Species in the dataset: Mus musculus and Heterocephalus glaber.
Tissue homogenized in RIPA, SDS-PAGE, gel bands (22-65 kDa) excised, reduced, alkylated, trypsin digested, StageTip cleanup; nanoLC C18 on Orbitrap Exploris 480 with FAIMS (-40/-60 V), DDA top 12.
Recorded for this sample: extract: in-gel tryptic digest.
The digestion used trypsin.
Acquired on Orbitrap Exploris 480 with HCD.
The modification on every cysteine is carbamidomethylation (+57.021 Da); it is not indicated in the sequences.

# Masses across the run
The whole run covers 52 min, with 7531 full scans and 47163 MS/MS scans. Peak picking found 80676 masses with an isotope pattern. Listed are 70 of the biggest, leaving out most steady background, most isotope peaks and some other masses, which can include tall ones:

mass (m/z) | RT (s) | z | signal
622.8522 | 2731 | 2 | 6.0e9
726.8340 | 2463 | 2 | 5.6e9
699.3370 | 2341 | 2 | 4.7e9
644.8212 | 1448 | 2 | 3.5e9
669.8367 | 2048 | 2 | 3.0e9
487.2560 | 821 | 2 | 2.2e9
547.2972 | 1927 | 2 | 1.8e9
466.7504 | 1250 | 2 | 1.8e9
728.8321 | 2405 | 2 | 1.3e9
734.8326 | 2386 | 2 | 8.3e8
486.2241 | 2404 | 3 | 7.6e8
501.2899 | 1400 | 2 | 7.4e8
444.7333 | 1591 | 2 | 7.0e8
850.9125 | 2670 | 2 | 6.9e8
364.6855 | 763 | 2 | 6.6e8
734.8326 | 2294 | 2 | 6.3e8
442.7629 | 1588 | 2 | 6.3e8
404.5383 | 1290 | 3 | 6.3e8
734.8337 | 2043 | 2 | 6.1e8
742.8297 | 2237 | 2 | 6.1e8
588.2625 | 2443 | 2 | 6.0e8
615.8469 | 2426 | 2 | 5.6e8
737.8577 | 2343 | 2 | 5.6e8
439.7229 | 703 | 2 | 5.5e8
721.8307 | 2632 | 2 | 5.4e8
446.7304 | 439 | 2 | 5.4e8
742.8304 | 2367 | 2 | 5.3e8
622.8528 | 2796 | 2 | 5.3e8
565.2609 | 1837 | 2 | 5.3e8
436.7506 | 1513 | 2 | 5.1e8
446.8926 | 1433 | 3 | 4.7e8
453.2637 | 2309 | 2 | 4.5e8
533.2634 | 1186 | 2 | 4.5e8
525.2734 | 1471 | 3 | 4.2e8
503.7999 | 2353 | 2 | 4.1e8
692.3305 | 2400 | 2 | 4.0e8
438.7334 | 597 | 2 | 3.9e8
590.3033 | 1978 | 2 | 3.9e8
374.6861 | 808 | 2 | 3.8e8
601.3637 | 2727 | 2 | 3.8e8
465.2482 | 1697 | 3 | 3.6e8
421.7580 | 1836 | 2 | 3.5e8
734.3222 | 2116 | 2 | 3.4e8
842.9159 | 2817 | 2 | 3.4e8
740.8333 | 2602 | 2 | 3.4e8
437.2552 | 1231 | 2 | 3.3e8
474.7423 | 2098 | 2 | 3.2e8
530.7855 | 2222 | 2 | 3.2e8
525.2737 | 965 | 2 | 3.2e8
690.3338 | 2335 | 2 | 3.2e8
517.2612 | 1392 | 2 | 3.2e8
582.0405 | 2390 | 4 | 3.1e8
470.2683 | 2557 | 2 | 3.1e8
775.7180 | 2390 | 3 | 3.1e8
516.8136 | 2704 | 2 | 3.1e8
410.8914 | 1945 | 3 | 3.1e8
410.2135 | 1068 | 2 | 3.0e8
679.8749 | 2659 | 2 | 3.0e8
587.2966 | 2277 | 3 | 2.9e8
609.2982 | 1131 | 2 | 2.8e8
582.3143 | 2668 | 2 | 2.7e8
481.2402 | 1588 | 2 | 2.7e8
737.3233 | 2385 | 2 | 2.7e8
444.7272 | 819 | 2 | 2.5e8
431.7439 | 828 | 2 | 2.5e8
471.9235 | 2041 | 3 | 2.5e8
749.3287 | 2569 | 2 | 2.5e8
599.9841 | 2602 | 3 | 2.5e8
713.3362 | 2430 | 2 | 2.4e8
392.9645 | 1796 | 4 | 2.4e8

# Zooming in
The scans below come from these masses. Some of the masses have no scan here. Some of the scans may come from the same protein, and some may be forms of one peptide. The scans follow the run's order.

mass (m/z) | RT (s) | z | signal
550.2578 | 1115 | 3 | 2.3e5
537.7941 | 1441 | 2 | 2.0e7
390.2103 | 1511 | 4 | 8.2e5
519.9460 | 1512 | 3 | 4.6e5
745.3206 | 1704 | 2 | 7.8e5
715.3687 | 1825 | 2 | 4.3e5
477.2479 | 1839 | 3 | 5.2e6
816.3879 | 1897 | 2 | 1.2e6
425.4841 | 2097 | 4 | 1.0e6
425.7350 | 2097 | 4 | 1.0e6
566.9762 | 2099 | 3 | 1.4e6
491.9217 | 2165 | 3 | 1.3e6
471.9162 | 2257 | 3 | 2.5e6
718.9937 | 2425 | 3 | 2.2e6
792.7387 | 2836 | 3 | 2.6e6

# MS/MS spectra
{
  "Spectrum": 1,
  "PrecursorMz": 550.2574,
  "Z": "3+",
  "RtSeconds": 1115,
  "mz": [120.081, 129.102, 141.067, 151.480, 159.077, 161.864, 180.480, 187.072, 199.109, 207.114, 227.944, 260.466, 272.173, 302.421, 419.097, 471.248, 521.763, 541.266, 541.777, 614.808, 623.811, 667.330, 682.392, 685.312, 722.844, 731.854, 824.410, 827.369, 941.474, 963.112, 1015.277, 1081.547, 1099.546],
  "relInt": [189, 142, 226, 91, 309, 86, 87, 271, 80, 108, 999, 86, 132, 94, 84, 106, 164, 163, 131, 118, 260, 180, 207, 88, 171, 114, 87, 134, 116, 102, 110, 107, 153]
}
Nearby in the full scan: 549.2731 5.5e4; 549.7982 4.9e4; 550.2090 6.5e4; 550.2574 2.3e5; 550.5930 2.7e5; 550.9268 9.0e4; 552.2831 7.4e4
Candidate: GEESFGTGSDHIREK [moderate]; else GEESFGTGSDHLREK [very low]
Protein: Phosphoglucomutase-1 (PGM1, A0A0N8EUL9, Heterocephalus glaber) (or a close relative)
Peak assignments (first sequence): 120.081 -> imm. F | 129.102 -> y1-H2O | 159.077 -> a2 | 187.072 -> b2 | 471.248 -> y8(2+) | 521.763 -> y9(2+) | 541.266 -> y10-H2O(2+) | 614.808 -> y11-H2O(2+) | 623.811 -> y11(2+) | 667.330 -> y12(2+) | 682.392 -> y5 | 722.844 -> y13-H2O(2+) | 731.854 -> y13(2+) | 941.474 -> y8 | 1081.547 -> y10-H2O | 1099.546 -> y10

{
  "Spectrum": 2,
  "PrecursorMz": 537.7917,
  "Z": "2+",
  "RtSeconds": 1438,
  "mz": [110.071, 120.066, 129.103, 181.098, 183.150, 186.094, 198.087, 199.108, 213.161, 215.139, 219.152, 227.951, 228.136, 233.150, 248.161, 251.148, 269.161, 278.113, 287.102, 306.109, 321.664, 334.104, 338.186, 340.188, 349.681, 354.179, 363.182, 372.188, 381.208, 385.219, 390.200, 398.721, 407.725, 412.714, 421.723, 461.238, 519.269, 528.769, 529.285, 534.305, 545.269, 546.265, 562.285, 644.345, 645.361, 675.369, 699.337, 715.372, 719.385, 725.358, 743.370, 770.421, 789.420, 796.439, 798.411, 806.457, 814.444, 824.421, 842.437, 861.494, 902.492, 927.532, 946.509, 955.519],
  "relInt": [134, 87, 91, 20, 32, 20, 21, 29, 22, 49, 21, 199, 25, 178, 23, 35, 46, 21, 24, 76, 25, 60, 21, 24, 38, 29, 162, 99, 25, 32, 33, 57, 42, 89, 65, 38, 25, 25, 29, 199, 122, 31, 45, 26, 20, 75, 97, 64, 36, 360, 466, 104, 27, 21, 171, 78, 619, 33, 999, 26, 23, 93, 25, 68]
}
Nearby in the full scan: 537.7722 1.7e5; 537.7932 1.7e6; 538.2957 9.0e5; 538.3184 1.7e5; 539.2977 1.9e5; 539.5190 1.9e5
Candidate: TGRTEPTVIT [high]
Protein: Phosphoglucomutase-1 (PGM1, A0A0N8EUL9, Heterocephalus glaber)
Peak assignments: 120.066 -> y1 | 181.098 -> int. PT-H2O | 199.108 -> int. PT | 213.161 -> int. VI | 215.139 -> y2-H2O | 233.150 -> y2 | 321.664 -> b6(2+) | 363.182 -> b7-H2O(2+) | 372.188 -> b7(2+) | 412.714 -> b8-H2O(2+) | 421.723 -> b8(2+) | 529.285 -> parent-NH3(2+) | 545.269 -> b5 | 715.372 -> a7 | 725.358 -> b7-H2O | 743.370 -> b7 | 814.444 -> a8 | 824.421 -> b8-H2O | 842.437 -> b8 | 927.532 -> a9 | 955.519 -> b9
Likely also present: KNLGQPPAHL/2 at m/z 537.81, with 269.161 -> y2 | 534.305 -> y5 | 719.385 -> y7 | 806.457 -> b8 | 946.509 -> y9

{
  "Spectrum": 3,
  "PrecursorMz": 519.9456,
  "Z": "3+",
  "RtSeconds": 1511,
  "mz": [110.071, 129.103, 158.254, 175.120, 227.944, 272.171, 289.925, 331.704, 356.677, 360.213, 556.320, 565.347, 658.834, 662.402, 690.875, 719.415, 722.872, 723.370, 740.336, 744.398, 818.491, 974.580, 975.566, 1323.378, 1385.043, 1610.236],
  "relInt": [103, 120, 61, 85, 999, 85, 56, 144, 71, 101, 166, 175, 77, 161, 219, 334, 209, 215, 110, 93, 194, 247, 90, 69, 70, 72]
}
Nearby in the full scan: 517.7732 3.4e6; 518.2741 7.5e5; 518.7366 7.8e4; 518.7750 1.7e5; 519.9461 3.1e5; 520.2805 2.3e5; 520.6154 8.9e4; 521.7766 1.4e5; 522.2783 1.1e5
Candidate: IDAM[+15.9949]HGVVGPYVRK [very high]
Protein: Phosphoglucomutase-1 (PGM1, A0A0N8EUL9, Heterocephalus glaber)
Peak assignments: 110.071 -> imm. H | 129.103 -> y1-H2O | 331.704 -> y5(2+) | 360.213 -> y6(2+) | 556.320 -> y10(2+) | 565.347 -> y4 | 662.402 -> y5 | 690.875 -> y13-CH4SO(2+) | 719.415 -> y6 | 722.872 -> y13(2+) | 723.370 -> y13(2+) iso1 | 740.336 -> b7 | 818.491 -> y7 | 974.580 -> y9

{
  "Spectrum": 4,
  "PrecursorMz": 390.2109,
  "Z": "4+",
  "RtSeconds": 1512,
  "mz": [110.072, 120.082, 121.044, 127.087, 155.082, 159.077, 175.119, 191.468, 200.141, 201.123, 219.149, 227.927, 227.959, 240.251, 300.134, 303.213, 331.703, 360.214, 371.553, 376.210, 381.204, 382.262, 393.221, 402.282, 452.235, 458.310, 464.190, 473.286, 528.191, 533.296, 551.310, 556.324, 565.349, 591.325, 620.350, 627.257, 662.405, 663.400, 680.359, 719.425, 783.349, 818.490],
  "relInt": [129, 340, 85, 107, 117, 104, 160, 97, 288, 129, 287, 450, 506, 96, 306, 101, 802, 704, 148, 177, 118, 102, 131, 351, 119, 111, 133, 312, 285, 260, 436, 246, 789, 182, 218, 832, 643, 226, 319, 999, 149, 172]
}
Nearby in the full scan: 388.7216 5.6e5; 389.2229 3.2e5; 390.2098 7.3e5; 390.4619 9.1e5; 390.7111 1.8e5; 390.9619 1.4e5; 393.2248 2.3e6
The same neutral mass as scan 3, in a different charge state and at about the same time. Shared peaks include scan 3's y4, y5, y5(2+), y6, y6(2+), y7 and y10(2+).
Candidate: IDAM[+15.9949]HGVVGPYVRK [very high]
Protein: Phosphoglucomutase-1 (PGM1, A0A0N8EUL9, Heterocephalus glaber)
Peak assignments: 110.072 -> imm. H | 127.087 -> int. GP-CO | 155.082 -> int. GP | 201.123 -> a2 | 303.213 -> y2 | 331.703 -> y5(2+) | 360.214 -> y6(2+) | 402.282 -> y3 | 556.324 -> y10(2+) | 565.349 -> y4 | 662.405 -> y5 | 719.425 -> y6 | 818.490 -> y7

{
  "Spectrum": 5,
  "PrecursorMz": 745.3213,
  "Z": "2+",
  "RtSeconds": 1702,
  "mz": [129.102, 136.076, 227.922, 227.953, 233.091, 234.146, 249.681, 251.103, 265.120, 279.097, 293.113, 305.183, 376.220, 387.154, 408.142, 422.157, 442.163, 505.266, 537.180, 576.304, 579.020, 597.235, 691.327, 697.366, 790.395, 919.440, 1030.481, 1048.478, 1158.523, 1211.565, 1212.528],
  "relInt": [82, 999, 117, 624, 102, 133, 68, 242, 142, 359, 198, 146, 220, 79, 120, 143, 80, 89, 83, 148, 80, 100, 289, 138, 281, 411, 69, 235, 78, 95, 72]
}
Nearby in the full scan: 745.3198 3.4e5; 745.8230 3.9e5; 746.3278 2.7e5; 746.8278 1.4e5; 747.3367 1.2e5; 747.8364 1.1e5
Candidate: YDYEEVDAEAASK [very high]
Protein: Phosphoglucomutase-1 (PGM1, A0A0N8EUL9, Heterocephalus glaber)
Peak assignments: 129.102 -> y1-H2O | 136.076 -> imm. Y | 234.146 -> y2 | 251.103 -> a2 | 265.120 -> int. YE-CO | 279.097 -> b2 | 293.113 -> int. YE | 305.183 -> y3 | 376.220 -> y4 | 387.154 -> int. DAEA | 408.142 -> int. DYE | 422.157 -> int. YEE | 442.163 -> b3 | 505.266 -> y5 | 537.180 -> int. DYEE | 576.304 -> y6 | 691.327 -> y7 | 790.395 -> y8 | 919.440 -> y9 | 1030.481 -> y10-H2O | 1048.478 -> y10

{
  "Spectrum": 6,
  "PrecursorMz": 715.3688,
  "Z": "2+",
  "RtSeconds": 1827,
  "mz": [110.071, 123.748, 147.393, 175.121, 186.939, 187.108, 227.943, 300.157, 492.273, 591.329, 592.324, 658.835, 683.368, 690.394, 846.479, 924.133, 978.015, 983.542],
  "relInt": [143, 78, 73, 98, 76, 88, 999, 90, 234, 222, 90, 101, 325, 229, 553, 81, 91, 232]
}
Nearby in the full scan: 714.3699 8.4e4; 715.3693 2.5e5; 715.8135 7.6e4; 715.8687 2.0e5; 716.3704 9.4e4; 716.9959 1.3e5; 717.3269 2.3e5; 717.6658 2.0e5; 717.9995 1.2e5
Relative to scan 4, this peptide measures about 128.09 Da lighter. Moved by the same mass, divided by the ion's charge: scan 4's y2 to 175.121 (y1 here), y6 to 591.329 (y5 here), y7 to 690.394 (y6 here), y10(2+) to 492.273 (y9(2+) here).
Candidate: IDAM[+15.9949]HGVVGPYVR [very high]
Protein: Phosphoglucomutase-1 (PGM1, A0A0N8EUL9, Heterocephalus glaber)
Peak assignments: 110.071 -> imm. H | 175.121 -> y1 | 300.157 -> b3 | 492.273 -> y9(2+) | 591.329 -> y5 | 658.835 -> y12(2+) | 683.368 -> parent-CH4SO(2+) | 690.394 -> y6 | 846.479 -> y8 | 983.542 -> y9

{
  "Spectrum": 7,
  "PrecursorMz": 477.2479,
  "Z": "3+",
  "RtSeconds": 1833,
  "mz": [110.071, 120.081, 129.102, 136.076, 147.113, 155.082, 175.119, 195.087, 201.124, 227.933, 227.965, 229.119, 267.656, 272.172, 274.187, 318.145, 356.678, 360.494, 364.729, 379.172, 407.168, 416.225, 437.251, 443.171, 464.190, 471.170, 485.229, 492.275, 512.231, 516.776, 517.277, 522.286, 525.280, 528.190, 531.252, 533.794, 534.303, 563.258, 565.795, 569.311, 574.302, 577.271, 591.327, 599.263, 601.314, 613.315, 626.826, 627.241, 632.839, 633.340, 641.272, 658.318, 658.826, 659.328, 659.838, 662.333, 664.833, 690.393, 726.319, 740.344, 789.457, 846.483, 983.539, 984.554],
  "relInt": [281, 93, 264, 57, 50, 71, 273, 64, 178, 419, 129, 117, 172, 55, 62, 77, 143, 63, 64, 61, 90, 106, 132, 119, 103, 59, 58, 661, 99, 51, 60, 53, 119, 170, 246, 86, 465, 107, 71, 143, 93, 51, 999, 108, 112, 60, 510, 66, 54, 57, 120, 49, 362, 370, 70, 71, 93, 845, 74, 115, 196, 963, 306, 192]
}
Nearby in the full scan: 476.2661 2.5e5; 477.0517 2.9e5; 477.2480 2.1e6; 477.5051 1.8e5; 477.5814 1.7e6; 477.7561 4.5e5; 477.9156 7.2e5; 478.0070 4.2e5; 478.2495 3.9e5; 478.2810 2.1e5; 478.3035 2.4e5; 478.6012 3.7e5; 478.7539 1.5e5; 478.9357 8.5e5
The same neutral mass as scan 6, at another charge and at about the same time. Recurring here: scan 6's y1, y5, y6, y8, y9, y9(2+) and y12(2+).
Candidate: IDAM[+15.9949]HGVVGPYVR [very high]
Protein: Phosphoglucomutase-1 (PGM1, A0A0N8EUL9, Heterocephalus glaber)
Peak assignments: 110.071 -> imm. H | 136.076 -> imm. Y | 155.082 -> int. GP | 175.119 -> y1 | 195.087 -> int. HG | 201.124 -> a2 | 229.119 -> b2 | 267.656 -> y4(2+) | 274.187 -> y2 | 318.145 -> int. GPY | 437.251 -> y3 | 471.170 -> int. DAM[+15.9949]H | 492.275 -> y9(2+) | 517.277 -> y4-NH3 | 533.794 -> y10-CH4SO(2+) | 534.303 -> y4 | 565.795 -> y10(2+) | 569.311 -> y11-CH4SO(2+) | 574.302 -> y5-NH3 | 577.271 -> b6-CH4SO | 591.327 -> y5 | 601.314 -> y11(2+) | 626.826 -> y12-CH4SO(2+) | 641.272 -> b6 | 658.826 -> y12(2+) | 659.328 -> y12(2+) iso1 | 690.393 -> y6 | 740.344 -> b7 | 789.457 -> y7 | 846.483 -> y8 | 983.539 -> y9

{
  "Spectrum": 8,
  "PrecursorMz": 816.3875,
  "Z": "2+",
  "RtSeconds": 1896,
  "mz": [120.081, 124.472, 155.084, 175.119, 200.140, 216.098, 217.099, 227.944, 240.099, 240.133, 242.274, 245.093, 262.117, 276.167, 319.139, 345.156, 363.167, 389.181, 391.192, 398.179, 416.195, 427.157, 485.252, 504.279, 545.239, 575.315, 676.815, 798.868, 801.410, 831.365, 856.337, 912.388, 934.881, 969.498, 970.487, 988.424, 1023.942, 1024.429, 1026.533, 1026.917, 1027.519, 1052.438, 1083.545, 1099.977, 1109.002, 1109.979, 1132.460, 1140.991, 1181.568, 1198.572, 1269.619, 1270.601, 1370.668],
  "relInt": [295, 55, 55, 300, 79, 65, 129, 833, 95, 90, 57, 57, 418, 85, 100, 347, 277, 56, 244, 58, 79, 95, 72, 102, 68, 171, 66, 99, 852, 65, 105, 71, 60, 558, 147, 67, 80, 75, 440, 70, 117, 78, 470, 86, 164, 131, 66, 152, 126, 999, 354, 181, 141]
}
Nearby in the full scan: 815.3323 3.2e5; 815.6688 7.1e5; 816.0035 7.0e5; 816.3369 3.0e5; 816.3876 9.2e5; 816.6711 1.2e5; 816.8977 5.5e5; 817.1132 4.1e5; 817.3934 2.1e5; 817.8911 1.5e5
Candidate: FNTAN[+0.9840]GGPAPEAITDR [very high]
Protein: Phosphoglucomutase-1 (PGM1, A0A0N8EUL9, Heterocephalus glaber)
Peak assignments: 120.081 -> imm. F | 175.119 -> y1 | 216.098 -> int. NT | 245.093 -> b2-NH3 | 262.117 -> b2 | 345.156 -> b3-H2O | 363.167 -> b3 | 391.192 -> y3 | 416.195 -> b4-H2O | 485.252 -> y9(2+) | 504.279 -> y4 | 575.315 -> y5 | 801.410 -> y7 | 831.365 -> b9 | 969.498 -> y9 | 1026.533 -> y10 | 1083.545 -> y11 | 1198.572 -> y12 | 1269.619 -> y13 | 1370.668 -> y14

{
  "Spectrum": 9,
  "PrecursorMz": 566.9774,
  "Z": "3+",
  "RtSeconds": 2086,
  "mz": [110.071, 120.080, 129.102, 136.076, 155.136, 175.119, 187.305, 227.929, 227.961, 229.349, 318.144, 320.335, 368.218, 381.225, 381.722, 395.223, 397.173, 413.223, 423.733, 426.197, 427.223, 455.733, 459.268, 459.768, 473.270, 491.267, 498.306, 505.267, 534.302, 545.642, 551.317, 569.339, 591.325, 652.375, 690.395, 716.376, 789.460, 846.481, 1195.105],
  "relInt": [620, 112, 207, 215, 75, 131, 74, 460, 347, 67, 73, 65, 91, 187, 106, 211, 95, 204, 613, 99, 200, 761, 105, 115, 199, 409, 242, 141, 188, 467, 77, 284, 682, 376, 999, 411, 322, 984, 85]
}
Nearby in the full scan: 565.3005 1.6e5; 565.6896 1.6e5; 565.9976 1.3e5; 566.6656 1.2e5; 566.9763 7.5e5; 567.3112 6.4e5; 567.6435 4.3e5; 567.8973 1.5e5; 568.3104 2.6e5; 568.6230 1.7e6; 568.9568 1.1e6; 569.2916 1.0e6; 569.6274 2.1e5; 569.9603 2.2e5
Relative to scan 6, the neutral mass is about 269.19 Da heavier. Recurring here: scan 6's y1, y5, y6 and y8. Moved by the same mass: that scan's b3 to 569.339 (b5 here).
Candidate: IRIDAM[+15.9949]HGVVGPYVR [very high]
Protein: Phosphoglucomutase-1 (PGM1, A0A0N8EUL9, Heterocephalus glaber)
Peak assignments: 110.071 -> imm. H | 136.076 -> imm. Y | 175.119 -> y1 | 318.144 -> int. GPY | 427.223 -> b7(2+) | 455.733 -> b8(2+) | 498.306 -> b4 | 505.267 -> b9(2+) | 534.302 -> y4 | 545.642 -> parent-CH4SO(3+) | 569.339 -> b5 | 591.325 -> y5 | 652.375 -> b6-CH4SO | 690.395 -> y6 | 716.376 -> b6 | 789.460 -> y7 | 846.481 -> y8

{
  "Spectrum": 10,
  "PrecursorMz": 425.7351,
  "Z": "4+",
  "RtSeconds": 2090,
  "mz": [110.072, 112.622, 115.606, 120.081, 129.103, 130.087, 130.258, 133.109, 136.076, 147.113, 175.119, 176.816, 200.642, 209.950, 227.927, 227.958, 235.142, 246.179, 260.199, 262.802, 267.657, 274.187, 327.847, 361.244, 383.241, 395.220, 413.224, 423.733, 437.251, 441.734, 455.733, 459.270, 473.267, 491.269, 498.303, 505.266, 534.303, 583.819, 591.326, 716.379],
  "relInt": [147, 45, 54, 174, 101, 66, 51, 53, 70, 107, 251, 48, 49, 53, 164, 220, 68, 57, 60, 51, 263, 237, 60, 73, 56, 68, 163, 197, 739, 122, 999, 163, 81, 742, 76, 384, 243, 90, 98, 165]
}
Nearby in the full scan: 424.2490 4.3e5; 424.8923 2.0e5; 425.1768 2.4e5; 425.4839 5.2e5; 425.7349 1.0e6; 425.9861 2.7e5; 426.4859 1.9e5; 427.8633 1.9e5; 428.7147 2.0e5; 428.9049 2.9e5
Candidate: IRIDAM[+15.9949]HGVVGPYVR selected as M+1 [very high]
Protein: Phosphoglucomutase-1 (PGM1, A0A0N8EUL9, Heterocephalus glaber)
Peak assignments: 110.072 -> imm. H | 136.076 -> imm. Y | 175.119 -> y1 | 267.657 -> y4(2+) | 274.187 -> y2 | 437.251 -> y3 | 455.733 -> b8(2+) | 498.303 -> b4 | 505.266 -> b9(2+) | 534.303 -> y4 | 591.326 -> y5 | 716.379 -> b6

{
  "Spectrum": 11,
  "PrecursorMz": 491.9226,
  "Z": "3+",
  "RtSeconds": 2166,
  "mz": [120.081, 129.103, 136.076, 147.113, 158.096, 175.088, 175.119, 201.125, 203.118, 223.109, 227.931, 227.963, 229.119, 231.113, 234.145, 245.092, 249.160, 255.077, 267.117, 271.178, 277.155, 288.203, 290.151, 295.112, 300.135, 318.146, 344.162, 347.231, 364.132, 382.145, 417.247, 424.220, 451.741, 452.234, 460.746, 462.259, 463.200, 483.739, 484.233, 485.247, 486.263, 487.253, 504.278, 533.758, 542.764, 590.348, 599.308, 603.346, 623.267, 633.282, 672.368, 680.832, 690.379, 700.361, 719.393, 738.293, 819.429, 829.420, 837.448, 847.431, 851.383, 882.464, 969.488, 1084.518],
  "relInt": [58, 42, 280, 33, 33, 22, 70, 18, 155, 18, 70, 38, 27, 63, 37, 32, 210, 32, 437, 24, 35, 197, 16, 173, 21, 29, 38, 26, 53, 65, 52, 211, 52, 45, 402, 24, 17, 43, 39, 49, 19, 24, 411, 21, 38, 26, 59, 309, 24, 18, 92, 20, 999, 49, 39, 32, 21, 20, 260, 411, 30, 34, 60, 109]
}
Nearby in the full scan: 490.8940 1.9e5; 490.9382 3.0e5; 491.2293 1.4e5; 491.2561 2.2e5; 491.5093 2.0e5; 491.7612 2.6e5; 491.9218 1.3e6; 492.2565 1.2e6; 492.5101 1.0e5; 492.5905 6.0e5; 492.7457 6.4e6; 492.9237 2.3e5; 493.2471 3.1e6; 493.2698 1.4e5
Candidate: LYIDSYEKDISK [very high]
Protein: Phosphoglucomutase-1 (PGM1, A0A0N8EUL9, Heterocephalus glaber)
Peak assignments: 129.103 -> y1-H2O | 136.076 -> imm. Y | 147.113 -> y1 | 234.145 -> y2 | 249.160 -> a2 | 277.155 -> b2 | 347.231 -> y3 | 462.259 -> y4 | 485.247 -> y8(2+) | 487.253 -> b4-H2O | 533.758 -> y9-H2O(2+) | 542.764 -> y9(2+) | 590.348 -> y5 | 599.308 -> y10(2+) | 680.832 -> y11(2+) | 719.393 -> y6 | 882.464 -> y7 | 969.488 -> y8 | 1084.518 -> y9
Likely also present: M[+15.9949]FSVSELR/2 at m/z 492.75, with 175.119 -> y1 | 288.203 -> y2 | 295.112 -> b2 | 382.145 -> b3 | 417.247 -> y3 | 504.278 -> y4 | 603.346 -> y5 | 690.379 -> y6 | 837.448 -> y7

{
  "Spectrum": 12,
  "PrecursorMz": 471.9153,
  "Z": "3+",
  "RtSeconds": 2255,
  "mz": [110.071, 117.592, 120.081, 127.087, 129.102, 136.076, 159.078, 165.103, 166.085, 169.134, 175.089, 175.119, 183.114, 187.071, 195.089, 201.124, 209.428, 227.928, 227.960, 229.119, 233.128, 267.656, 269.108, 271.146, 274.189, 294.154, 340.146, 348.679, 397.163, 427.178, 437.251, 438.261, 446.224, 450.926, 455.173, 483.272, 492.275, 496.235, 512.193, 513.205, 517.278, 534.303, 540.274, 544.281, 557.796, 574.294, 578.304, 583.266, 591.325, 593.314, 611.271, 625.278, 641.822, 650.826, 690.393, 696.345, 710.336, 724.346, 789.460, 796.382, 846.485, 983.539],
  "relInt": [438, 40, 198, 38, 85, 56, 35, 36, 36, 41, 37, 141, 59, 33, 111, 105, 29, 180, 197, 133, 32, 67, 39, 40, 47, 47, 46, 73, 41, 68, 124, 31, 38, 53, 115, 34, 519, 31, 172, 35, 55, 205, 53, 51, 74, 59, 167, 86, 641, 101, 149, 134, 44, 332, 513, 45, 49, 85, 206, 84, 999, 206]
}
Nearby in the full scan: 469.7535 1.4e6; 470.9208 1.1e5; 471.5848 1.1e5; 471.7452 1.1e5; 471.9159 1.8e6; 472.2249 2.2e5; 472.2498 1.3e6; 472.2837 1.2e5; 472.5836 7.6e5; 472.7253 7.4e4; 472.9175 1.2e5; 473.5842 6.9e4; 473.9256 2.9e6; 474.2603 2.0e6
Against scan 7, the neutral mass is about 16.00 Da lighter. Shared peaks include scan 7's y4, y4(2+), y5, y6, y7, y8, y9 and y9(2+). Shifted by that mass, divided by the ion's charge: scan 7's b6 to 625.278, b7 to 724.346, y10(2+) to 557.796, y11(2+) to 593.314, y12(2+) to 650.826.
Candidate: IDAMHGVVGPYVR [very high]
Protein: Phosphoglucomutase-1 (PGM1, A0A0N8EUL9, Heterocephalus glaber)
Peak assignments: 110.071 -> imm. H | 136.076 -> imm. Y | 159.078 -> int. DA-CO | 175.119 -> y1 | 187.071 -> int. DA | 195.089 -> int. HG | 201.124 -> a2 | 229.119 -> b2 | 267.656 -> y4(2+) | 269.108 -> int. MH | 274.189 -> y2 | 294.154 -> int. HGV | 340.146 -> int. AMH | 397.163 -> int. AMHG | 437.251 -> y3 | 455.173 -> int. DAMH | 492.275 -> y9(2+) | 517.278 -> y4-NH3 | 534.303 -> y4 | 557.796 -> y10(2+) | 574.294 -> y5-NH3 | 591.325 -> y5 | 593.314 -> y11(2+) | 625.278 -> b6 | 641.822 -> y12-H2O(2+) | 650.826 -> y12(2+) | 690.393 -> y6 | 724.346 -> b7 | 789.460 -> y7 | 846.485 -> y8 | 983.539 -> y9

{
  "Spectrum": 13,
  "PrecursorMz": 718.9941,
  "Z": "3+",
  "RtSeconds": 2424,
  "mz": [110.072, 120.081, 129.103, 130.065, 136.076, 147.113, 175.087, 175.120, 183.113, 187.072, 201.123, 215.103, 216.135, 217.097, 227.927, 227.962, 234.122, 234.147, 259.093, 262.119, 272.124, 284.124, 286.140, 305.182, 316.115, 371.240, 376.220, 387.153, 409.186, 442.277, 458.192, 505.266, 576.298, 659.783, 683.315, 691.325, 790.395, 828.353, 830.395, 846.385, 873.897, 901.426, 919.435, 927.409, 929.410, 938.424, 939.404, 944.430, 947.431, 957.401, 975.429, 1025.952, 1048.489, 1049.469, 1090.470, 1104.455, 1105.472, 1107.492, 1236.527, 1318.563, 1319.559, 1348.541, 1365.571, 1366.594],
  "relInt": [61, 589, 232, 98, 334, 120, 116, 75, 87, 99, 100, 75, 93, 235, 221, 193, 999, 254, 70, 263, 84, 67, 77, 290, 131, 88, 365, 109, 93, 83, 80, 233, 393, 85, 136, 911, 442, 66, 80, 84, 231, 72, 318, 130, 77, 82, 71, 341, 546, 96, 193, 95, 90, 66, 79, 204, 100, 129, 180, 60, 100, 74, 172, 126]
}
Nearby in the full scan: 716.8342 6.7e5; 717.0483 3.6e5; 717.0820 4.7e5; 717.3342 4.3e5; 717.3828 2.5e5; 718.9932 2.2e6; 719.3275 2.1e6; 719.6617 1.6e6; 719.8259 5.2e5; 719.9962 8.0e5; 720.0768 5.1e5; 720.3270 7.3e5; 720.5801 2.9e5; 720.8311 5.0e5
Against scan 5, the neutral mass is about 665.33 Da heavier. The peaks in common include that scan's y3, y4, y5, y6, y7, y8, y9 and y10. Moved by the same mass: scan 5's b2 to 944.430 (b7 here), b3 to 1107.492 (b8 here).
Candidate: NFFTRYDYEEVDAEAASK [very high]
Protein: Phosphoglucomutase-1 (PGM1, A0A0N8EUL9, Heterocephalus glaber)
Peak assignments: 120.081 -> imm. F | 129.103 -> y1-H2O | 136.076 -> imm. Y | 147.113 -> y1 | 187.072 -> int. DA | 215.103 -> int. VD | 216.135 -> y2-H2O | 234.122 -> a2 | 234.147 -> y2 | 259.093 -> int. EE | 262.119 -> b2 | 272.124 -> int. AEA | 286.140 -> int. VDA | 305.182 -> y3 | 316.115 -> int. DAE | 376.220 -> y4 | 387.153 -> int. DAEA | 409.186 -> b3 | 505.266 -> y5 | 576.298 -> y6 | 691.325 -> y7 | 790.395 -> y8 | 873.897 -> y15(2+) | 901.426 -> y9-H2O | 919.435 -> y9 | 927.409 -> b7-NH3 | 938.424 -> y16-H2O(2+) | 944.430 -> b7 | 947.431 -> y16(2+) | 1048.489 -> y10 | 1090.470 -> b8-NH3 | 1107.492 -> b8 | 1236.527 -> b9 | 1348.541 -> b10-NH3 | 1365.571 -> b10

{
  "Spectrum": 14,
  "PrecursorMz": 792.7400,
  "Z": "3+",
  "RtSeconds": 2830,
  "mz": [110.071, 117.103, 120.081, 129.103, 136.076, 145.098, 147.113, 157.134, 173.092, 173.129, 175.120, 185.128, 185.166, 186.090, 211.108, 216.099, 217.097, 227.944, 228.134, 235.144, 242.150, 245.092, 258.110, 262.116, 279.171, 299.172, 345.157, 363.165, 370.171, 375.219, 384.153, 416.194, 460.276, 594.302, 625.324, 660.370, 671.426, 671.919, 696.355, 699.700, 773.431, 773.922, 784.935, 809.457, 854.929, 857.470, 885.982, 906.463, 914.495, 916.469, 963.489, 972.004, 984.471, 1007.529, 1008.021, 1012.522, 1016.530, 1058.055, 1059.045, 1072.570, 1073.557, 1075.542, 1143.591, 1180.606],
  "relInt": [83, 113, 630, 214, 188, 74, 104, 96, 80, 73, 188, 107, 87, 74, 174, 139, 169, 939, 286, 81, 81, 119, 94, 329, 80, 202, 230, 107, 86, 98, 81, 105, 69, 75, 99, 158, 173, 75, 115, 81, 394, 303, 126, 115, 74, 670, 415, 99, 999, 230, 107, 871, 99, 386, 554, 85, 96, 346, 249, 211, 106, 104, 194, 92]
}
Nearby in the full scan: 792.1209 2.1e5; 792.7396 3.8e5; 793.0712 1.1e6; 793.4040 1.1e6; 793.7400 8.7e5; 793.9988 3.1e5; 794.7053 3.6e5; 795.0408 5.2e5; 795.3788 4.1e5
Against scan 8, this peptide measures about 744.44 Da heavier. Recurring here: that scan's b2, b3 and y1. Moved by the same mass, divided by the ion's charge: that scan's y9(2+) to 857.470 (y15(2+) here).
Candidate: FNTAN[+0.9840]GGPAPEAITDRIFQISR [high]
Protein: Phosphoglucomutase-1 (PGM1, A0A0N8EUL9, Heterocephalus glaber)
Peak assignments: 120.081 -> imm. F | 145.098 -> int. TA-CO | 157.134 -> int. AI-CO | 173.092 -> int. TA | 175.120 -> y1 | 185.128 -> int. AI | 216.099 -> int. NT | 242.150 -> int. QI | 245.092 -> b2-NH3 | 262.116 -> b2 | 345.157 -> b3-H2O | 363.165 -> b3 | 416.194 -> b4-H2O | 460.276 -> y7(2+) | 660.370 -> y11(2+) | 773.431 -> y13(2+) | 854.929 -> b17-H2O(2+) | 857.470 -> y15(2+) | 885.982 -> y16(2+) | 914.495 -> y17(2+) | 963.489 -> y18-NH3(2+) | 972.004 -> y18(2+) | 1007.529 -> y19(2+) | 1058.055 -> y20(2+)

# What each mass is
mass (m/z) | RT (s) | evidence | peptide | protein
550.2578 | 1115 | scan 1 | GEESFGTGSDHIREK (I or L uncertain) | PGM1 (or a close relative)
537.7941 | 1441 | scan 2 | TGRTEPTVIT | PGM1
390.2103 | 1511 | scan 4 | IDAM[+15.9949]HGVVGPYVRK | PGM1
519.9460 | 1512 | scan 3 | IDAM[+15.9949]HGVVGPYVRK | PGM1
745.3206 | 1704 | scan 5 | YDYEEVDAEAASK | PGM1
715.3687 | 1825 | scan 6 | IDAM[+15.9949]HGVVGPYVR | PGM1
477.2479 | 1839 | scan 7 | IDAM[+15.9949]HGVVGPYVR | PGM1
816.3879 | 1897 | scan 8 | FNTAN[+0.9840]GGPAPEAITDR | PGM1
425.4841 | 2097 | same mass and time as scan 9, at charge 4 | IRIDAM[+15.9949]HGVVGPYVR | PGM1
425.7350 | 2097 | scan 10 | IRIDAM[+15.9949]HGVVGPYVR selected as M+1 | PGM1
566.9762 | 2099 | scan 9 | IRIDAM[+15.9949]HGVVGPYVR | PGM1
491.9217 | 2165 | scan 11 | LYIDSYEKDISK | PGM1
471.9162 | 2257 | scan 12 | IDAMHGVVGPYVR | PGM1
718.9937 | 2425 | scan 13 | NFFTRYDYEEVDAEAASK | PGM1
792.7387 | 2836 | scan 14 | FNTAN[+0.9840]GGPAPEAITDRIFQISR | PGM1

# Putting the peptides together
- Scans 1, 2, 3, 4, 5, 6, 7, 8, 9, 10, 11, 12, 13 and 14: 10 peptides of Phosphoglucomutase-1 (PGM1, A0A0N8EUL9, Heterocephalus glaber). These scans cover residues 131-152, 220-235, 375-389, 423-440, 516-527 and 553-562 of its 562 residues. 1 of the peptides could also come from a close relative.